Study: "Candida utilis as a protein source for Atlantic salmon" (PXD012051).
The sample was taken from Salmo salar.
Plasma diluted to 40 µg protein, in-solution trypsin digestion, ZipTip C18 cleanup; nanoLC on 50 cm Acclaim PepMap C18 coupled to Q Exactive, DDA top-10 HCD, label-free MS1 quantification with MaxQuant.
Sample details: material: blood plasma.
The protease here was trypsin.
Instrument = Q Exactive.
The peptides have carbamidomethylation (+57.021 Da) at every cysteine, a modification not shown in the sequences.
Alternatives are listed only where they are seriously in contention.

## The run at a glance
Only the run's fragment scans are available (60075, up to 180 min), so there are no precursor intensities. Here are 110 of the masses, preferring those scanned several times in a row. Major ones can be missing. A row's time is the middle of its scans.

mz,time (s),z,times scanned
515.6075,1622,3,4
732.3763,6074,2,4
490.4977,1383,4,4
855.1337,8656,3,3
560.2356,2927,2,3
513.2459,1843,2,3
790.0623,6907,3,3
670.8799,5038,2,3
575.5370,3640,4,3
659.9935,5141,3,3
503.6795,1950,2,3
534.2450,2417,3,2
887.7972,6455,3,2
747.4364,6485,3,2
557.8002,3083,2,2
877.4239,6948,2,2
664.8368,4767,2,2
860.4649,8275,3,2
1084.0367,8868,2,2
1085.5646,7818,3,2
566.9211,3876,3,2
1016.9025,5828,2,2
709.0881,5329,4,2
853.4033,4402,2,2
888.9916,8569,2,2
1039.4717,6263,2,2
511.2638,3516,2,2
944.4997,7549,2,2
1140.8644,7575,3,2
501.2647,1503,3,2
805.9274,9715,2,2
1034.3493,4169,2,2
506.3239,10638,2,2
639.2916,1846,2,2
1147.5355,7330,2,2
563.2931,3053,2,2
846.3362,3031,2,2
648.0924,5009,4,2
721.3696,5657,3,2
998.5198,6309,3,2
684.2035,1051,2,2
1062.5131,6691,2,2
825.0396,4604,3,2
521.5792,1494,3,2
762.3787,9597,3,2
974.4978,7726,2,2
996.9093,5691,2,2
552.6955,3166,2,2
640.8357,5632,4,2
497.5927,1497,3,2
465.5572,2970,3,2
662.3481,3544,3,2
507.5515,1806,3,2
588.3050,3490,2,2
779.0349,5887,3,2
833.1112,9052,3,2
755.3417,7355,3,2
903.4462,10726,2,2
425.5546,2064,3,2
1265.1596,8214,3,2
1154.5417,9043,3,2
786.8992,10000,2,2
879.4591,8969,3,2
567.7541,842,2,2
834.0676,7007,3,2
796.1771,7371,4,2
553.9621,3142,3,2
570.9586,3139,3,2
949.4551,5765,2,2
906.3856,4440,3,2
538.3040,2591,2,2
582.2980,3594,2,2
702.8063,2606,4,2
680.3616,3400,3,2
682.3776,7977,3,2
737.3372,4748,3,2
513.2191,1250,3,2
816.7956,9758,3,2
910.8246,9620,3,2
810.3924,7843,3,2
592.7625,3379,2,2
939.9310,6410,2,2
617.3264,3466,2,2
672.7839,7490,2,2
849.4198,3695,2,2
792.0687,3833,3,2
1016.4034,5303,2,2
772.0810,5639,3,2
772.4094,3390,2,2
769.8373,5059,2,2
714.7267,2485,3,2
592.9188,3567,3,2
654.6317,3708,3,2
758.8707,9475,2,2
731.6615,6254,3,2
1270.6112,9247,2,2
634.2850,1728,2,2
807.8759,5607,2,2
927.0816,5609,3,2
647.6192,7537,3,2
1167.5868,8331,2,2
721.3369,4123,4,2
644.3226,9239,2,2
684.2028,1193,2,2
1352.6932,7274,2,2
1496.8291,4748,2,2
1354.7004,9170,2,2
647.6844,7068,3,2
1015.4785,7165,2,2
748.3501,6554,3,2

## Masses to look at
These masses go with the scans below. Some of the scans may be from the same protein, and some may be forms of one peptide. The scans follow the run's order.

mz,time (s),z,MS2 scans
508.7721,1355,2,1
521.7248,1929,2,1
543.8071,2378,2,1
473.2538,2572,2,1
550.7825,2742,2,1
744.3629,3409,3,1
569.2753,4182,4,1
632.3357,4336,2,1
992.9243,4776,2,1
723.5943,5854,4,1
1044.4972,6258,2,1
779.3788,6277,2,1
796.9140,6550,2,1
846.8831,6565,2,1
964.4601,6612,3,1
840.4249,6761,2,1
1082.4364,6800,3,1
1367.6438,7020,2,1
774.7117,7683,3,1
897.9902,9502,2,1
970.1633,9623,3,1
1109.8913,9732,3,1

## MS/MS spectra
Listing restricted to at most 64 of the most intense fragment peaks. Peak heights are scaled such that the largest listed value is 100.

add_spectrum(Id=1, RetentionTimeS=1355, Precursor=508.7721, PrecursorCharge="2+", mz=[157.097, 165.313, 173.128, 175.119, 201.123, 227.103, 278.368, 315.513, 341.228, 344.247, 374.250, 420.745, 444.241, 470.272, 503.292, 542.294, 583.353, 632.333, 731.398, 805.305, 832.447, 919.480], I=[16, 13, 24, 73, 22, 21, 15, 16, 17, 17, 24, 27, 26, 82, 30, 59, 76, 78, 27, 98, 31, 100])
Labelled peaks: y1 +R at 175.119; y3 +AK at 374.250; y4 +E at 503.292; y5 +E at 632.333; y6 +V at 731.398; y7 +T at 832.447; y8 +S at 919.480; a2 at 157.097; internal TV-CO at 173.128; internal TV at 201.123
Proposed peptide: PSTVEEAKR (0.99)

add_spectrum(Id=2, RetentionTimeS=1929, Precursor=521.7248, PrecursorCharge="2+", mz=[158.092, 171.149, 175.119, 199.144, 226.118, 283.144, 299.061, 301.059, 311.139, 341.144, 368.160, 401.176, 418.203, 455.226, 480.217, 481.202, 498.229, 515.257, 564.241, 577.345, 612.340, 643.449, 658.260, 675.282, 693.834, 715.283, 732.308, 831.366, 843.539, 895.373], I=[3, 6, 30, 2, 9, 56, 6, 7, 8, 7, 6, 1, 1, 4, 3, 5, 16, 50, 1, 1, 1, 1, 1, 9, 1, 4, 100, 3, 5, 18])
Labelled peaks: y1 +R at 175.119; y3 +QD at 418.203; y4 +P at 515.257; y5 +C at 675.282; y6 +G at 732.308; y7 +Y at 895.373; b2 +FY at 311.139; b3 +G at 368.160; y1-NH3 at 158.092; y3-NH3 at 401.176; y4-NH3 at 498.229; y5-NH3 at 658.260; y6-NH3 at 715.283; a2 at 283.144; internal PQ at 226.118; internal PQD at 341.144
Proposed peptide: FYGCPQDR (0.99)

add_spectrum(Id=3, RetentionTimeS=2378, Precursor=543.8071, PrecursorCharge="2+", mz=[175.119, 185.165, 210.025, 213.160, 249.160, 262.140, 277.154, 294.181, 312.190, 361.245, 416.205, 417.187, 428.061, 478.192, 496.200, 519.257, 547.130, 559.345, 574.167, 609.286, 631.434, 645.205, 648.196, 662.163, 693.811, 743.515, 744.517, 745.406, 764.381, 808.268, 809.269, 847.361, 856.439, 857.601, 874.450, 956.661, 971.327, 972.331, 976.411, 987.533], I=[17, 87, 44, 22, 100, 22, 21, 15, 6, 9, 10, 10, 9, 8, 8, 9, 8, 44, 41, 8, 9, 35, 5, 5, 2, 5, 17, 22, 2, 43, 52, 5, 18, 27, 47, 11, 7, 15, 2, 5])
Labelled peaks: y3 +ITK at 361.245; y5 +PT at 559.345; y7 +GE at 745.406; y8 +E at 874.450; y9 +I at 987.533; b2 +VI at 213.160; y8-H2O at 856.439; a2 at 185.165; internal PTI-H2O at 294.181; internal PTI at 312.190
Proposed peptide: VIEGEPTITK (0.85); anything else (0.15)

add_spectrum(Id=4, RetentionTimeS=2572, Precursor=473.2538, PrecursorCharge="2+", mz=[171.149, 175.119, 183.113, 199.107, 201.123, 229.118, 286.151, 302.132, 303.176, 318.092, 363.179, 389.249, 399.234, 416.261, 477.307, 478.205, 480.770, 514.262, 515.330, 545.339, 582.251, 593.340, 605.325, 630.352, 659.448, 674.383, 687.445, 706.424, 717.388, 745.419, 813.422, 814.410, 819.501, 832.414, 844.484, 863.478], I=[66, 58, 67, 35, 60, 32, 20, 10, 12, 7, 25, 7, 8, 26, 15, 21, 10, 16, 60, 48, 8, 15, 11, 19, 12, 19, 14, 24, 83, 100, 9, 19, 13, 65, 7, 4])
Labelled peaks: y1 +R at 175.119; y2 +Q at 303.176; y3 +L at 416.261; y4 +V at 515.330; y5 +D at 630.352; y6 +S at 717.388; y7 +D at 832.414; b2 +LD at 229.118; y2-NH3 at 286.151; y3-NH3 at 399.234; y7-H2O at 814.410; a2 at 201.123; internal SDV at 302.132; internal DSD at 318.092
Proposed peptide: LDSDVLQR (0.99)

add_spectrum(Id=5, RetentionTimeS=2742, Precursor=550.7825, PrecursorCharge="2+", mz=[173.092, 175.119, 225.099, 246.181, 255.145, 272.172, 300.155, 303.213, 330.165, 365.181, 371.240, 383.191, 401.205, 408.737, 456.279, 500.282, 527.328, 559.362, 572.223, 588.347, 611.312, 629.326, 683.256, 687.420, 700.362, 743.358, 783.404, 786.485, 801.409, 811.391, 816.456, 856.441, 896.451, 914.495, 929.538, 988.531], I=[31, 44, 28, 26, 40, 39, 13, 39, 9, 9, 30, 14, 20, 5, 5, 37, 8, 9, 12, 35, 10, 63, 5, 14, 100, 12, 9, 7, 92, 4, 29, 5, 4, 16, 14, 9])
Labelled peaks: y1 +R at 175.119; y2 +P at 272.172; y3 +V at 371.240; y4 +E at 500.282; y5 +E at 629.326; y6 +A at 700.362; y7 +T at 801.409; y8 +L at 914.495; b3 +ADL at 300.155; b4 +T at 401.205; y2-NH3 at 255.145; y5-H2O at 611.312; y7-H2O at 783.404; b4-H2O at 383.191; internal TA at 173.092; internal DLT at 330.165
Proposed peptide: ADLTAEEVPR (0.99)

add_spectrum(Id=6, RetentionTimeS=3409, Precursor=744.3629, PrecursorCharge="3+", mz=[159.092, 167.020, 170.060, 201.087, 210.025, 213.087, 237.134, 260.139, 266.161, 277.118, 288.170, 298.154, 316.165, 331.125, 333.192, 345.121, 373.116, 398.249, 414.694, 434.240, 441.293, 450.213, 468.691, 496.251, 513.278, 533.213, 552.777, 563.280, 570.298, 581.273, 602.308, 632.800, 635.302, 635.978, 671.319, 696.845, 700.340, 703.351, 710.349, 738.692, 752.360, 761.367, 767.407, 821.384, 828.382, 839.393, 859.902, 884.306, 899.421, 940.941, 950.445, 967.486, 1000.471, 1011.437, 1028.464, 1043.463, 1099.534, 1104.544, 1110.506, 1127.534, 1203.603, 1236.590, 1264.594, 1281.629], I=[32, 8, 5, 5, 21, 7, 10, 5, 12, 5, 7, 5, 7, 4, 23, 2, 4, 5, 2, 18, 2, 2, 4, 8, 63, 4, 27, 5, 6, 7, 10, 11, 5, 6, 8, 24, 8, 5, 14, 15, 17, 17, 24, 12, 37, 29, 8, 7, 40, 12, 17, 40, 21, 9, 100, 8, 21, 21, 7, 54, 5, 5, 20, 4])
Labelled peaks: y2 +WK at 333.192; y3 +T at 434.240; y4 +E at 563.280; y5 +F at 710.349; y6 +E at 839.393; y7 +K at 967.486; y8 +H at 1104.544; y8^2 at 552.777; y9 +V at 1203.603; y9^2 at 602.308; y14^2 at 859.902; b3 +RLQ at 398.249; b4 +D at 513.278; b5 +G at 570.298; b7 +EE at 828.382; b7^2 at 414.694; b8 +A at 899.421; b8^2 at 450.213; b9 +E at 1028.464; b10 +V at 1127.534; b11 +H at 1264.594; b11^2 at 632.800; b12^2 +K at 696.845; b13^2 +E at 761.367; y2-NH3 at 316.165; y6-H2O at 821.384; b4-NH3 at 496.251; b9-NH3 at 1011.437; b10-NH3 at 1110.506; b13-H2O^2 at 752.360; b16-H2O^2 at 940.941; a9 at 1000.471; a10 at 1099.534; a11 at 1236.590; precursor-NH3^3 at 738.692; internal EA at 201.087; internal VH at 237.134; internal HK at 266.161; internal EF at 277.118; immonium W at 159.092
Proposed peptide: RLQDGEEAEVHKEFETWK (0.99)

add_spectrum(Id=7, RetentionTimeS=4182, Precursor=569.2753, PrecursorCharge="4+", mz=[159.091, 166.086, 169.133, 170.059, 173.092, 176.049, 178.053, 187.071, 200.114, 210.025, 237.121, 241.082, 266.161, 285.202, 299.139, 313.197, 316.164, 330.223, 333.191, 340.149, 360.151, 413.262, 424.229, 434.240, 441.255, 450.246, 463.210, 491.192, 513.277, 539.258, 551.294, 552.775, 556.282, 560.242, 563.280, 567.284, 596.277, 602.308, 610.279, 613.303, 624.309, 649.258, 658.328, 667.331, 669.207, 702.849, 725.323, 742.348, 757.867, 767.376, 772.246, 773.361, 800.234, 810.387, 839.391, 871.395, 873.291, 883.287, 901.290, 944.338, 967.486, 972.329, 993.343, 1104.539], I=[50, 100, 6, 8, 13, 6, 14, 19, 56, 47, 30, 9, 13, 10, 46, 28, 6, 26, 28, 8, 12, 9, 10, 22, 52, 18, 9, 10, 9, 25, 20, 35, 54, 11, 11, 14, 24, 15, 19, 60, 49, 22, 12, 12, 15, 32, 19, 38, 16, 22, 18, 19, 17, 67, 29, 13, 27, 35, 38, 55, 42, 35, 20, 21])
Compared with scan 6, the neutral mass is about 43.01 Da heavier. Shared peaks include scan 6's y2, y3, y4, y6, y7, y8, y8^2 and y9^2. Moved by the same mass: that scan's b3 to 441.255, b4 to 556.282, b5 to 613.303, b7 to 871.395.
Labelled peaks: y2 +WK at 333.191; y3 +T at 434.240; y4 +E at 563.280; y6 +EF at 839.391; y7 +K at 967.486; y8 +H at 1104.539; y8^2 at 552.775; y9^2 +V at 602.308; b1 +[+43.0058]-R at 200.114; b2 +L at 313.197; b3 +Q at 441.255; b4 +D at 556.282; b5 +G at 613.303; b6 +E at 742.348; b7 +E at 871.395; y2-NH3 at 316.164; y12-H2O^2 at 757.867; b3-NH3 at 424.229; b4-NH3 at 539.258; b5-NH3 at 596.277; b6-NH3 at 725.323; b8-NH3^2 at 463.210; a2 at 285.202; a3 at 413.262; internal GE at 187.071; internal HK at 266.161; immonium W at 159.091
Proposed peptide: [+43.0058]-RLQDGEEAEVHKEFETWK (0.85); anything else (0.15)

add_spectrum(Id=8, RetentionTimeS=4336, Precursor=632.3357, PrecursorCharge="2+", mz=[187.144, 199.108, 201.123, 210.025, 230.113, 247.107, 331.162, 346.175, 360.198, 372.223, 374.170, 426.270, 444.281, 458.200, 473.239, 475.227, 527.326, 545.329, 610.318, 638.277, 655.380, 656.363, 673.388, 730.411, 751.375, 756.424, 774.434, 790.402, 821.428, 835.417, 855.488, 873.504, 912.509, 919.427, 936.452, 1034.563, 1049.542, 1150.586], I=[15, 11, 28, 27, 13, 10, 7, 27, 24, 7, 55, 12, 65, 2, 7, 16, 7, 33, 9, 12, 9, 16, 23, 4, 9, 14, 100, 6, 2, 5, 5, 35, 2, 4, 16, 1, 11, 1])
Labelled peaks: y3 +GQR at 360.198; y4 +N[+0.9840] at 475.227; y6 +LY at 751.375; y8 +GQ at 936.452; y9 +L at 1049.542; y10 +T at 1150.586; y4-NH3 at 458.200; y8-NH3 at 919.427; a2 at 187.144
Proposed peptide: ITLGQLYN[+0.9840]GQR (0.98)

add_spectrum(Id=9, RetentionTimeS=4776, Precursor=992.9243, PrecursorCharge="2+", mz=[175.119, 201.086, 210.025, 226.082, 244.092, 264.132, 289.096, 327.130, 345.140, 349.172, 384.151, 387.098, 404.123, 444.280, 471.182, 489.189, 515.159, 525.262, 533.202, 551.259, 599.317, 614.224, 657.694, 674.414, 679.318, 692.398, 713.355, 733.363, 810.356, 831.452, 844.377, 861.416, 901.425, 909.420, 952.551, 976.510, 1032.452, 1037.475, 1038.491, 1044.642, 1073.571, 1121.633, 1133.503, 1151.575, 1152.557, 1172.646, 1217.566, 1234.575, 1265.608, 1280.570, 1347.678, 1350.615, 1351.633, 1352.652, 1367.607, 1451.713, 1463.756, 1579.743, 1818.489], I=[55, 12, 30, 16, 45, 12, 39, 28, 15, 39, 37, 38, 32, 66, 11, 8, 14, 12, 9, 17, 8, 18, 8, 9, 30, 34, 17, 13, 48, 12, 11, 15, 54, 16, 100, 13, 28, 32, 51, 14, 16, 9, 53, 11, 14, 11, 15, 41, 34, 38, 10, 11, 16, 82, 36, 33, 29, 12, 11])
Labelled peaks: y3 +SDK at 349.172; y5 +HL at 599.317; y6 +N at 713.355; y8 +GM at 901.425; y9 +M at 1032.452; y10 +T at 1133.503; y11 +F at 1280.570; y12 +S at 1367.607; b2 +[+43.0058]-AE at 244.092; b3 +T at 345.140; b5 +GS at 489.189; b2-H2O at 226.082; b3-H2O at 327.130; b4-H2O at 384.151; b5-H2O at 471.182
Proposed peptide: [+43.0058]-AETGSESFTMGMNHLSDK (0.85); anything else (0.15)

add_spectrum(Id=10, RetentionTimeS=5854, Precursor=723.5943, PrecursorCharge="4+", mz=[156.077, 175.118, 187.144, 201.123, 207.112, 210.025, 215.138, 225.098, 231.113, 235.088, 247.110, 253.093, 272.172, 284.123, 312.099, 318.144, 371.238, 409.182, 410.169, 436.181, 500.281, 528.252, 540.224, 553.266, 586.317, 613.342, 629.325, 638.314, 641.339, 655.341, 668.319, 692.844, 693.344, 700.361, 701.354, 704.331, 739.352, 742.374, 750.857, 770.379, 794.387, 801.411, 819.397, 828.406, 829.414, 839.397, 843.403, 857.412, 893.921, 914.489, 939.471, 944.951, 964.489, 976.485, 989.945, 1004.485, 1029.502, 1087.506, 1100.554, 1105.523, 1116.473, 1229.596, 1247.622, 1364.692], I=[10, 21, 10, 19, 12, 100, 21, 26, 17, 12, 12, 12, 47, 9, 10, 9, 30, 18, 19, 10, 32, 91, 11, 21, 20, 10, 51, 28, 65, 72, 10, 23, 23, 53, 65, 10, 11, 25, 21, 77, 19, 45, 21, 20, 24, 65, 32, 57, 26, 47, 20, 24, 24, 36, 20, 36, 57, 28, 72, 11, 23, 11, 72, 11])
Relative to scan 5, this peptide measures about 1790.80 Da heavier. Recurring here: that scan's y1, y2, y3, y4, y5, y6, y7 and y8.
Labelled peaks: y1 +R at 175.118; y2 +P at 272.172; y3 +V at 371.238; y4 +E at 500.281; y5 +E at 629.325; y6 +A at 700.361; y7 +T at 801.411; y8 +L at 914.489; y9 +D at 1029.502; y10 +A at 1100.554; y11 +F at 1247.622; y12^2 +H at 692.844; y15^2 +GVN[+0.9840] at 828.406; y16^2 +M at 893.921; b5 at 528.252; b6 +L at 641.339; b7 +E at 770.379; b8 +S at 857.412; b9 +F at 1004.485; b10 +T at 1105.523; b10^2 at 553.266; y11-H2O at 1229.596; y15-H2O^2 at 819.397; b8-H2O at 839.397; b10-H2O at 1087.506; a6 at 613.342; a8 at 829.414; a9 at 976.485; internal LT-CO at 187.144; internal LT at 215.138; internal N[+0.9840]H-CO at 225.098; internal N[+0.9840]H at 253.093; internal GVN[+0.9840]H at 409.182; y12^2 13C at 693.344
Proposed peptide: RAENGLESFTMGVN[+0.9840]HFADLTAEEVPR (0.95)

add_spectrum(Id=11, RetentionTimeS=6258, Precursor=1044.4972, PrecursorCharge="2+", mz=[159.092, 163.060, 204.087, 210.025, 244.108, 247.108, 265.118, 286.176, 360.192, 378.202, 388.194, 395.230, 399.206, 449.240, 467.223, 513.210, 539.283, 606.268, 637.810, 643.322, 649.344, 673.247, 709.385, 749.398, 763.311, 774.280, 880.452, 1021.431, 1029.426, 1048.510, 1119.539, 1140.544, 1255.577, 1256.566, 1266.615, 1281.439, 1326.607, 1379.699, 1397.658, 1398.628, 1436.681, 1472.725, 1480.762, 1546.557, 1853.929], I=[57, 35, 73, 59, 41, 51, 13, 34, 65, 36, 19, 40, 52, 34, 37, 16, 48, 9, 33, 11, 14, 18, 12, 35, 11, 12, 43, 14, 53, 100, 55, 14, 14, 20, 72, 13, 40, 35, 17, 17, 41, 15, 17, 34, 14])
Labelled peaks: y7 at 749.398; y10 +PSD at 1048.510; y11 +A at 1119.539; y12 +F at 1266.615; y13 +L at 1379.699; y14 +T at 1480.762; y9-H2O^2 at 467.223; internal YTL-H2O at 360.192; internal YTL at 378.202
Proposed peptide: QEGEYTLFAPSDEAFAGVR picked at isotope +1 (0.90)

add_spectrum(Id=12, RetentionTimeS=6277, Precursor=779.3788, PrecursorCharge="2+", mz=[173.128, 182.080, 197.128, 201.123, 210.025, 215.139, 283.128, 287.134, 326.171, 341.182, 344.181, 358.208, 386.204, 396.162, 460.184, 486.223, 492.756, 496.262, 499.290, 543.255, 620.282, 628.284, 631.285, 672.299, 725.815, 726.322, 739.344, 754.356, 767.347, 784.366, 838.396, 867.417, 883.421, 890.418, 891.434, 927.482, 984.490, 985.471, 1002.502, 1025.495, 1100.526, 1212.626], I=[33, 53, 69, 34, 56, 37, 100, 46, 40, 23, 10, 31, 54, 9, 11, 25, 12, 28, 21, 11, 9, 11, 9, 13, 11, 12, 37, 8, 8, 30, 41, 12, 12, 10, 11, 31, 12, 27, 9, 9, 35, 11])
Labelled peaks: y1 +Y at 182.080; y2 +T at 283.128; b3 +ATN at 287.134; b4 +V at 386.204; b5 +L at 499.290; b10 at 1002.502; y3-H2O at 396.162; b10-H2O at 984.490; b10-NH3 at 985.471; a4 at 358.208
Proposed peptide: ATNVLSDTTVAAMTY (0.90)

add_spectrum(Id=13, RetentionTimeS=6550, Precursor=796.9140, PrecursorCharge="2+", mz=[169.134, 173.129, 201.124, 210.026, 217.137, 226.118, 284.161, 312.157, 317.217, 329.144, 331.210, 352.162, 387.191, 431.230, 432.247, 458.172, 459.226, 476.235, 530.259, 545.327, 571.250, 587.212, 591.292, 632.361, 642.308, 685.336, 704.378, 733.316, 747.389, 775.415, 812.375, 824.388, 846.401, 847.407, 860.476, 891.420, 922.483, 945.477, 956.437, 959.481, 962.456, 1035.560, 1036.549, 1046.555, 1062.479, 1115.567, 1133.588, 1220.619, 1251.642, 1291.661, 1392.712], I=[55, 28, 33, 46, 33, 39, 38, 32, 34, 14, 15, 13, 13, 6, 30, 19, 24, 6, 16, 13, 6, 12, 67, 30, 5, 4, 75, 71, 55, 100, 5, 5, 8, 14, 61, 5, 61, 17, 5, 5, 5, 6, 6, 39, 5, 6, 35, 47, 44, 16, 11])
Labelled peaks: y3 +GLK at 317.217; y4 +D at 432.247; y5 +I at 545.327; y6 +S at 632.361; y7 +D at 747.389; y8 +L at 860.476; y9 +W at 1046.555; y10 +S at 1133.588; y11 +S at 1220.619; y12 +A at 1291.661; y13 +T at 1392.712; b2 +IS at 201.124; y10-H2O at 1115.567; b3-H2O at 284.161; a2 at 173.129
Proposed peptide: ISTASSWLDSIDGLK (0.99)

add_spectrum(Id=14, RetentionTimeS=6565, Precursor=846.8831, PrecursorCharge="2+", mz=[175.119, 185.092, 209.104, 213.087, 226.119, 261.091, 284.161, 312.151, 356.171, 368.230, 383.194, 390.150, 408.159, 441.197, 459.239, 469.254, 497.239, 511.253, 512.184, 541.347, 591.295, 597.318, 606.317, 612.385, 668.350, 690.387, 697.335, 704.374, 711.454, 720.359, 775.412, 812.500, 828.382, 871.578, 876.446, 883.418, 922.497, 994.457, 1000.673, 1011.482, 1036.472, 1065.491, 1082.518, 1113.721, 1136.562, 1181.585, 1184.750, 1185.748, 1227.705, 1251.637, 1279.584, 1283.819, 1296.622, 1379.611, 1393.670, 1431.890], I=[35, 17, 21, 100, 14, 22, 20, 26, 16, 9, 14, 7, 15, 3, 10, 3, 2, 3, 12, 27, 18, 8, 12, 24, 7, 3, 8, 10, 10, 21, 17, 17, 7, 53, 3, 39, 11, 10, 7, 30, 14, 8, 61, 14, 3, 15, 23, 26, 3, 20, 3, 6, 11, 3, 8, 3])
Labelled peaks: -
Proposed peptide: no reliable match

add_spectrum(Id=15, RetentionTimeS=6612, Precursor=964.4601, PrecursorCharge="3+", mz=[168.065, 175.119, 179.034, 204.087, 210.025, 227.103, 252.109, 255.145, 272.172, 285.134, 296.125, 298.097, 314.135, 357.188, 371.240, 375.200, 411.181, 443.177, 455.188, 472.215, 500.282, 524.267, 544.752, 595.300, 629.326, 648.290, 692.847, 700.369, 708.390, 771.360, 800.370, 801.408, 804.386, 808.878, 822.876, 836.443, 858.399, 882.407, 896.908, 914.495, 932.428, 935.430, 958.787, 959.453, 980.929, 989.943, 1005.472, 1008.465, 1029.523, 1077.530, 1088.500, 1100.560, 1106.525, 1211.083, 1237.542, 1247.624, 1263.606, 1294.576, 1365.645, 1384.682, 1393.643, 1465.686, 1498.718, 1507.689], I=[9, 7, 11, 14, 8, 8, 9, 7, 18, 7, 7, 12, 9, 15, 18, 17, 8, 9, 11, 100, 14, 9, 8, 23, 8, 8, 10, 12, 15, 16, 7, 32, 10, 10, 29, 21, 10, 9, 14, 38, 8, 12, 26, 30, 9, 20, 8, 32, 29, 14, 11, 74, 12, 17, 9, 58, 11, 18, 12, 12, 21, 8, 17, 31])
Same neutral mass as scan 10, at another charge, but 13 min later. A modification may sit on another residue here, which would move the fragments between the two sites. The peaks in common include that scan's y5, y6, y7, y8, y9, y10, y11 and y12^2.
Labelled peaks: y1 +R at 175.119; y2 +P at 272.172; y3 +V at 371.240; y4 +E at 500.282; y5 +E at 629.326; y6 +A at 700.369; y7 +T at 801.408; y8 +L at 914.495; y9 +D at 1029.523; y10 +A at 1100.560; y11 +F at 1247.624; y12 +H at 1384.682; y12^2 at 692.847; y13 +N at 1498.718; b3 +RAE at 357.188; b4 +N[+0.9840] at 472.215; b7 +GLE at 771.360; b8 +S at 858.399; b9 +F at 1005.472; b11 +TM at 1237.542; b12 +G at 1294.576; b13 +V at 1393.643; b14 +N at 1507.689; b15^2 +H at 822.876; y2-NH3 at 255.145; b4-NH3 at 455.188; b10-H2O at 1088.500; b10-H2O^2 at 544.752; b18-NH3^2 at 980.929; a13 at 1365.645; precursor-NH3^3 at 958.787; internal NH at 252.109; internal HF at 285.134
Proposed peptide: RAEN[+0.9840]GLESFTMGVNHFADLTAEEVPR (0.98)

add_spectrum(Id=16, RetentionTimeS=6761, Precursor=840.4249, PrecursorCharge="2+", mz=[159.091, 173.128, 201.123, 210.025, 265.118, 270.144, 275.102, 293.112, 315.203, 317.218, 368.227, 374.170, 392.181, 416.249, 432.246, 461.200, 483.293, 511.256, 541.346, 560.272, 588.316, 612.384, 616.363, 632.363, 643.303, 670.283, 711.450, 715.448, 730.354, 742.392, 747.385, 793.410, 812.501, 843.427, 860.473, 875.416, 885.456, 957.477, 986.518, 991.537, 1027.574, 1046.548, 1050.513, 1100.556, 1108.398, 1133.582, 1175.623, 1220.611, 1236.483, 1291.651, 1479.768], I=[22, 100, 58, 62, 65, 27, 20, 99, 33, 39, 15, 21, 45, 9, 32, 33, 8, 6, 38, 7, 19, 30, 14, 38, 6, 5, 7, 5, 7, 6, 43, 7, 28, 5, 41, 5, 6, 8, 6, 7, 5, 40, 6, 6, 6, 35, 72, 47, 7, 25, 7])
Against scan 13, this peptide measures about 87.02 Da heavier. Shared peaks include that scan's y4, y6, y7, y8, y9, y10, y11 and y12.
Labelled peaks: y3 +GLK at 317.218; y4 +D at 432.246; y6 +SI at 632.363; y7 +D at 747.385; y8 +L at 860.473; y9 +W at 1046.548; y10 +S at 1133.582; y11 +S at 1220.611; y12 +A at 1291.651; b2 +SI at 201.123; y7-NH3 at 730.354; b3-H2O at 270.144; a2 at 173.128; immonium W at 159.091
Proposed peptide: SISTASSWLDSIDGLK (0.99)

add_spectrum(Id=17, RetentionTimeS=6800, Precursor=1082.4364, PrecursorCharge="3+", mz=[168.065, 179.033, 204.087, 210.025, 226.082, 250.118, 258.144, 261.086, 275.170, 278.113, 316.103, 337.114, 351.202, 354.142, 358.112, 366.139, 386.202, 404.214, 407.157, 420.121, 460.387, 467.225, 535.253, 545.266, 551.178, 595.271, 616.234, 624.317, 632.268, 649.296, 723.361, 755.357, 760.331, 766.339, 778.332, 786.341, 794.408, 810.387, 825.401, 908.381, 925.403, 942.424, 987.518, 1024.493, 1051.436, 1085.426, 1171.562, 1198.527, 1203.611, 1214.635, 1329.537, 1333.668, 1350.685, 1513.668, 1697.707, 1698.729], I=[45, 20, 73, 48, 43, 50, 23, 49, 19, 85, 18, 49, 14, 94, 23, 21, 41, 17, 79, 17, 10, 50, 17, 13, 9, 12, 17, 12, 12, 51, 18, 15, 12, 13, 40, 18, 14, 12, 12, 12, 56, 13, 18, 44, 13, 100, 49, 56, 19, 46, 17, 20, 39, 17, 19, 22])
Labelled peaks: y2 +QK at 275.170; y3 +E at 404.214; y4 +M at 535.253; y5 +N at 649.296; y6 +E at 778.332; y7 +F at 925.403; y8 +C at 1085.426; y9 +L at 1198.527; b2 +NY at 278.113; b3 +E at 407.157; y2-NH3 at 258.144; y3-H2O at 386.202; y5-NH3 at 632.268; y6-H2O at 760.331; y7-NH3 at 908.381; b2-NH3 at 261.086; a2 at 250.118; internal CGSD at 420.121; internal PVCGSD at 616.234
Proposed peptide: NYEPVCGSDGISYANECMLCFENMEQK (0.90)

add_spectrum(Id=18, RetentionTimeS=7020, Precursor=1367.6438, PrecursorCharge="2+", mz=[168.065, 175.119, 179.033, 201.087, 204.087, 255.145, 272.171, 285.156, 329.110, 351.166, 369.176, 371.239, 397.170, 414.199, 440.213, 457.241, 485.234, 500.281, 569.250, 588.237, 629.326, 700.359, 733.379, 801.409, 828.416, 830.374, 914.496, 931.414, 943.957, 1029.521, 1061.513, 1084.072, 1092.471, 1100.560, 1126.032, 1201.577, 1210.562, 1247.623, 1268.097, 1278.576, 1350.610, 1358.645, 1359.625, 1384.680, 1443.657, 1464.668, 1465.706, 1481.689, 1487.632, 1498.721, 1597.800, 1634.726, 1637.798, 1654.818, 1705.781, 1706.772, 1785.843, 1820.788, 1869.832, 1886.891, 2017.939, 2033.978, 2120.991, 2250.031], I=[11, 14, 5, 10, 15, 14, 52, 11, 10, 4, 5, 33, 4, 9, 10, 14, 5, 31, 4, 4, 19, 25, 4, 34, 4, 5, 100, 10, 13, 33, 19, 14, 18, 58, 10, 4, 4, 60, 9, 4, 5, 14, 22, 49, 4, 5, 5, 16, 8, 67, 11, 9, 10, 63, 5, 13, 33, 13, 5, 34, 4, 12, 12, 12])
Relative to scan 5, the neutral mass is about 1633.72 Da heavier. Recurring here: scan 5's y1, y2, y3, y4, y5, y6, y7 and y8.
Labelled peaks: y1 +R at 175.119; y2 +P at 272.171; y3 +V at 371.239; y4 +E at 500.281; y5 +E at 629.326; y6 +A at 700.359; y7 +T at 801.409; y8 +L at 914.496; y9 +D at 1029.521; y10 +A at 1100.560; y11 +F at 1247.623; y12 +H at 1384.680; y13 +N at 1498.721; y14 +V at 1597.800; y15 +G at 1654.818; y16 +M at 1785.843; y17 +T at 1886.891; y17^2 at 943.957; y18 +F at 2033.978; y19 +S at 2120.991; y20 +E at 2250.031; y22^2 +GL at 1210.562; b2 +AE at 201.087; b5 +NGL at 485.234; b13 at 1350.610; b14 +H at 1487.632; b15 +F at 1634.726; b16 +A at 1705.781; b17 +D at 1820.788; y2-NH3 at 255.145; y13-NH3 at 1481.689; y15-NH3 at 1637.798; y22-H2O^2 at 1201.577; b8-H2O at 830.374; b9-H2O at 931.414; a5 at 457.241; precursor-H2O^2 at 1358.645; internal NGL at 285.156; internal ENGL at 414.199
Proposed peptide: AENGLESFTMGVNHFADLTAEEVPR (0.99)

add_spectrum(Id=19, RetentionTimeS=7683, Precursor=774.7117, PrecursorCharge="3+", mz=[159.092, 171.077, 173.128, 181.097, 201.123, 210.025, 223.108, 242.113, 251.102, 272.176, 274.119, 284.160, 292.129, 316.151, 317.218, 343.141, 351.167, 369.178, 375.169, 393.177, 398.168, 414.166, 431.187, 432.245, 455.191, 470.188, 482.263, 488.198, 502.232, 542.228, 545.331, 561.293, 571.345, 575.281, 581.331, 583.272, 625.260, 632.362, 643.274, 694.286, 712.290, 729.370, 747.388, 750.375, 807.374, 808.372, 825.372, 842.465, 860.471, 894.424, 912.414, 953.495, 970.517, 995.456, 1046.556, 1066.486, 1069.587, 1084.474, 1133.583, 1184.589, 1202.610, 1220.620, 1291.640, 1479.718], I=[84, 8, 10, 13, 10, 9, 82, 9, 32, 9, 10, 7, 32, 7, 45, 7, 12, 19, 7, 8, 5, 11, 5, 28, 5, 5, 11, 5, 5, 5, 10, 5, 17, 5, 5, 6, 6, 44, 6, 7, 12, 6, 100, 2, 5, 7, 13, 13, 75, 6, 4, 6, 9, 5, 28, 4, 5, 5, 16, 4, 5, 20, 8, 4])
Compared with scan 16, this peptide measures about 642.28 Da heavier. Recurring here: scan 16's y3, y4, y6, y7, y8, y9, y10 and y11.
Labelled peaks: y3 +GLK at 317.218; y4 +D at 432.245; y5 +I at 545.331; y6 +S at 632.362; y7 +D at 747.388; y8 +L at 860.471; y9 +W at 1046.556; y10 +S at 1133.583; y11 +S at 1220.620; b2 +SY at 251.102; b3 +Y at 414.166; b4 +Q at 542.228; b5 +T at 643.274; y7-H2O at 729.370; y8-H2O at 842.465; y11-H2O at 1202.610; b5-H2O at 625.260; b6-H2O at 712.290; b7-H2O at 825.372; b8-H2O at 912.414; a2 at 223.108; internal SI-CO at 173.128; internal SI at 201.123; internal SW at 274.119; internal YQ at 292.129; internal LDS at 316.151; internal YQT-H2O at 375.169; internal YQT at 393.177; internal YYQ at 455.191; internal SWLD at 502.232; immonium W at 159.092
Proposed peptide: SYYQTSISTASSWLDSIDGLK (0.99)

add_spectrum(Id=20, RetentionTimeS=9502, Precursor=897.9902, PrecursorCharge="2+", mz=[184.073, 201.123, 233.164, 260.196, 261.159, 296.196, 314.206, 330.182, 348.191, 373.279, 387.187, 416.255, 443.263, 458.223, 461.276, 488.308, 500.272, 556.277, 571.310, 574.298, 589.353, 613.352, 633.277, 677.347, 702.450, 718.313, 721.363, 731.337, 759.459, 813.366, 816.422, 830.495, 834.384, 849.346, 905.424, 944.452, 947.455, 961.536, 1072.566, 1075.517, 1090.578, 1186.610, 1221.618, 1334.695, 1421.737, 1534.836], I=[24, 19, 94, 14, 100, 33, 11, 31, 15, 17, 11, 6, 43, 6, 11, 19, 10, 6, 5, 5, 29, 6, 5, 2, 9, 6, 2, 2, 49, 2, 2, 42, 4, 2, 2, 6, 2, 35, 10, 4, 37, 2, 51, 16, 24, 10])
Labelled peaks: y2 +LK at 260.196; y3 +L at 373.279; y4 +D at 488.308; y5 +T at 589.353; y7 +GL at 759.459; y8 +A at 830.495; y9 +M at 961.536; y10 +E at 1090.578; y11 +M at 1221.618; y12 +L at 1334.695; y13 +S at 1421.737; b2 +IF at 261.159; b4 +LS at 461.276; y10-H2O at 1072.566; b4-H2O at 443.263; a2 at 233.164; internal LS at 201.123; internal LSL-H2O at 296.196; internal LSL at 314.206; internal FLS-H2O at 330.182; internal FLS at 348.191; internal GLTD at 387.187
Proposed peptide: IFLSLMEMAGLTDLLK (0.99)

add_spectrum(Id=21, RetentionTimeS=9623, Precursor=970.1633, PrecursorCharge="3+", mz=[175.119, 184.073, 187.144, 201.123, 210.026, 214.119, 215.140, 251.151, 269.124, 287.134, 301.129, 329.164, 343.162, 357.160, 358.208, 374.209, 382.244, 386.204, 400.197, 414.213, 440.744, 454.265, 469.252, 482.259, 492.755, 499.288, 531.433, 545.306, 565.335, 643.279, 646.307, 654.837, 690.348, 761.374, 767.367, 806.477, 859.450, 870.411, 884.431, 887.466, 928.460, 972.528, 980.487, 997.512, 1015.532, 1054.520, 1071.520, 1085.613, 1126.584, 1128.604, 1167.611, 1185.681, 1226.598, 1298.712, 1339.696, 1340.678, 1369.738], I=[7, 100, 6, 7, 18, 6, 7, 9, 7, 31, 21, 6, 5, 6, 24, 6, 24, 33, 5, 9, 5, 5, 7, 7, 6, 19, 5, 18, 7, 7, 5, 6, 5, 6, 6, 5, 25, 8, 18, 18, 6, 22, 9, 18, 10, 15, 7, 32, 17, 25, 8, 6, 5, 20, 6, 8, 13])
Relative to scan 12, this peptide measures about 1350.73 Da heavier. The peaks in common include that scan's b3, b4 and b5.
Labelled peaks: y3 +HIL at 382.244; y4 +Y at 545.306; y7 +DQV at 887.466; y8 +Q at 1015.532; y9 +L at 1128.604; y11 +GI at 1298.712; y12 +A at 1369.738; b3 +ATN at 287.134; b4 +V at 386.204; b5 +L at 499.288; y8-H2O at 997.512; b3-H2O at 269.124; b5-NH3 at 482.259; b12-H2O at 1126.584; a4 at 358.208; internal DQV at 343.162; internal VYH at 400.197; internal YHI at 414.213
Proposed peptide: ATNVLSDTTVAAMTYAGILQDQVYHIL (0.90)

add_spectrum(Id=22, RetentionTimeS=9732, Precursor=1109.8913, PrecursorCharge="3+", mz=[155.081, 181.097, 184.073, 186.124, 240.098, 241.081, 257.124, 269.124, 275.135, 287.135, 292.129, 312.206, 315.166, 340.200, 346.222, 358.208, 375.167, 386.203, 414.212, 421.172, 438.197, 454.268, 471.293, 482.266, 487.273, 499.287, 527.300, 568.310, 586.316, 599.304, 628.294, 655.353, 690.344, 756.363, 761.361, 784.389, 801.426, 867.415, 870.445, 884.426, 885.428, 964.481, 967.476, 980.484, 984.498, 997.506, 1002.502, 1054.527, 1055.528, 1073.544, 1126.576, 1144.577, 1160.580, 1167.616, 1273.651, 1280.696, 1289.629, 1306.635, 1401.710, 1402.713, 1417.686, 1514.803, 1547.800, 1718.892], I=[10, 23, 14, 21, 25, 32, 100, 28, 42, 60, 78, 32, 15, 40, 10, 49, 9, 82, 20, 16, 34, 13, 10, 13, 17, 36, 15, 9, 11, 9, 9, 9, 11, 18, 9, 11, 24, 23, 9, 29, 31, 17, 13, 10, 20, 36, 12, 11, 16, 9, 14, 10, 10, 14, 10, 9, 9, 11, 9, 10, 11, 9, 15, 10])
Against scan 21, the neutral mass is about 419.18 Da heavier. The peaks in common include scan 21's b3, b4 and b5. Shifted by that mass: scan 21's y3 to 801.426 (y6 here), y4 to 964.481 (y7 here), y7 to 1306.635 (y10 here), y9 to 1547.800 (y12 here).
Labelled peaks: y2 +QQ at 275.135; y3 +Y at 438.197; y6 +HIL at 801.426; y7 +Y at 964.481; y10 +DQV at 1306.635; y12 +LQ at 1547.800; b3 +ATN at 287.135; b4 +V at 386.203; b5 +L at 499.287; b6 +S at 586.316; b10 at 1002.502; b11 +A at 1073.544; b12 +A at 1144.577; y2-H2O at 257.124; y3-NH3 at 421.172; y10-NH3 at 1289.629; y11-NH3 at 1417.686; b2-H2O at 155.081; b3-H2O at 269.124; b5-NH3 at 482.266; b6-H2O at 568.310; b8-H2O at 784.389; b9-H2O at 885.428; b10-H2O at 984.498; b11-H2O at 1055.528; b12-H2O at 1126.576; a4 at 358.208; a5 at 471.293; internal YQ at 292.129; internal TNV at 315.166; internal AAMT at 375.167; internal YHI at 414.212; internal YHIL at 527.300
Proposed peptide: ATNVLSDTTVAAMTYAGILQDQVYHILYQQ (0.90)

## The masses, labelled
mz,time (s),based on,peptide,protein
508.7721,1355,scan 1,PSTVEEAKR,salarin
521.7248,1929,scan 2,FYGCPQDR,72 kDa type IV collagenase (A0A1S3KVU5)
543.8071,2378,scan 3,VIEGEPTITK,a variant or close relative of Periostin isoform X1 (A0A1S3T049)
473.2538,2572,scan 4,LDSDVLQR,Periostin isoform X1 (A0A1S3T049)
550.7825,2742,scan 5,ADLTAEEVPR,salarin
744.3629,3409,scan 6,RLQDGEEAEVHKEFETWK,salarin
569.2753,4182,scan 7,[+43.0058]-RLQDGEEAEVHKEFETWK,salarin
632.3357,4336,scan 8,ITLGQLYN[+0.9840]GQR,Periostin isoform X1 (A0A1S3T049)
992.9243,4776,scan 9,[+43.0058]-AETGSESFTMGMNHLSDK,salarin
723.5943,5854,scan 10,RAENGLESFTMGVN[+0.9840]HFADLTAEEVPR,salarin
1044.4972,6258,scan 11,QEGEYTLFAPSDEAFAGVR picked at isotope +1,a variant or close relative of Periostin isoform X1 (A0A1S3T049)
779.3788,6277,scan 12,ATNVLSDTTVAAMTY,Apolipoprotein C-II (A0A1S3RXS9)
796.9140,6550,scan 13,ISTASSWLDSIDGLK,Apolipoprotein C-II (A0A1S3RXS9)
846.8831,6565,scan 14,unassigned,-
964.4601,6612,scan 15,RAEN[+0.9840]GLESFTMGVNHFADLTAEEVPR,salarin
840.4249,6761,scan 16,SISTASSWLDSIDGLK,Apolipoprotein C-II (A0A1S3RXS9)
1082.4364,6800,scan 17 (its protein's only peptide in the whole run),NYEPVCGSDGISYANECMLCFENMEQK,Trypsin inhibitor ClTI-1 (A0A1S3SUN6) (rests on one peptide)
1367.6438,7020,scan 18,AENGLESFTMGVNHFADLTAEEVPR,salarin
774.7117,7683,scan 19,SYYQTSISTASSWLDSIDGLK,Apolipoprotein C-II (A0A1S3RXS9)
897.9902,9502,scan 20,IFLSLMEMAGLTDLLK,Periostin isoform X1 (A0A1S3T049)
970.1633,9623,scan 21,ATNVLSDTTVAAMTYAGILQDQVYHIL,Apolipoprotein C-II (A0A1S3RXS9)
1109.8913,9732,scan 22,ATNVLSDTTVAAMTYAGILQDQVYHILYQQ,Apolipoprotein C-II (A0A1S3RXS9)

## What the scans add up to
- Scans 1, 5, 6, 7, 9, 10, 15 and 18: 6 peptides of Cystein proteinase inhibitor protein salarin (salarin, Q70SU8). These scans cover residues 235-252, 261-278, 286-294 and 311-336 of its 342 residues.
- Scans 3, 4, 8, 11 and 20: 5 peptides of Periostin isoform X1 (LOC106612876, A0A1S3T049) or of its close relatives.
- Scans 12, 13, 16, 19, 21 and 22: 6 peptides of Apolipoprotein C-II (LOC106605686, A0A1S3RXS9). These scans cover residues 127-147 and 152-181 of its 181 residues.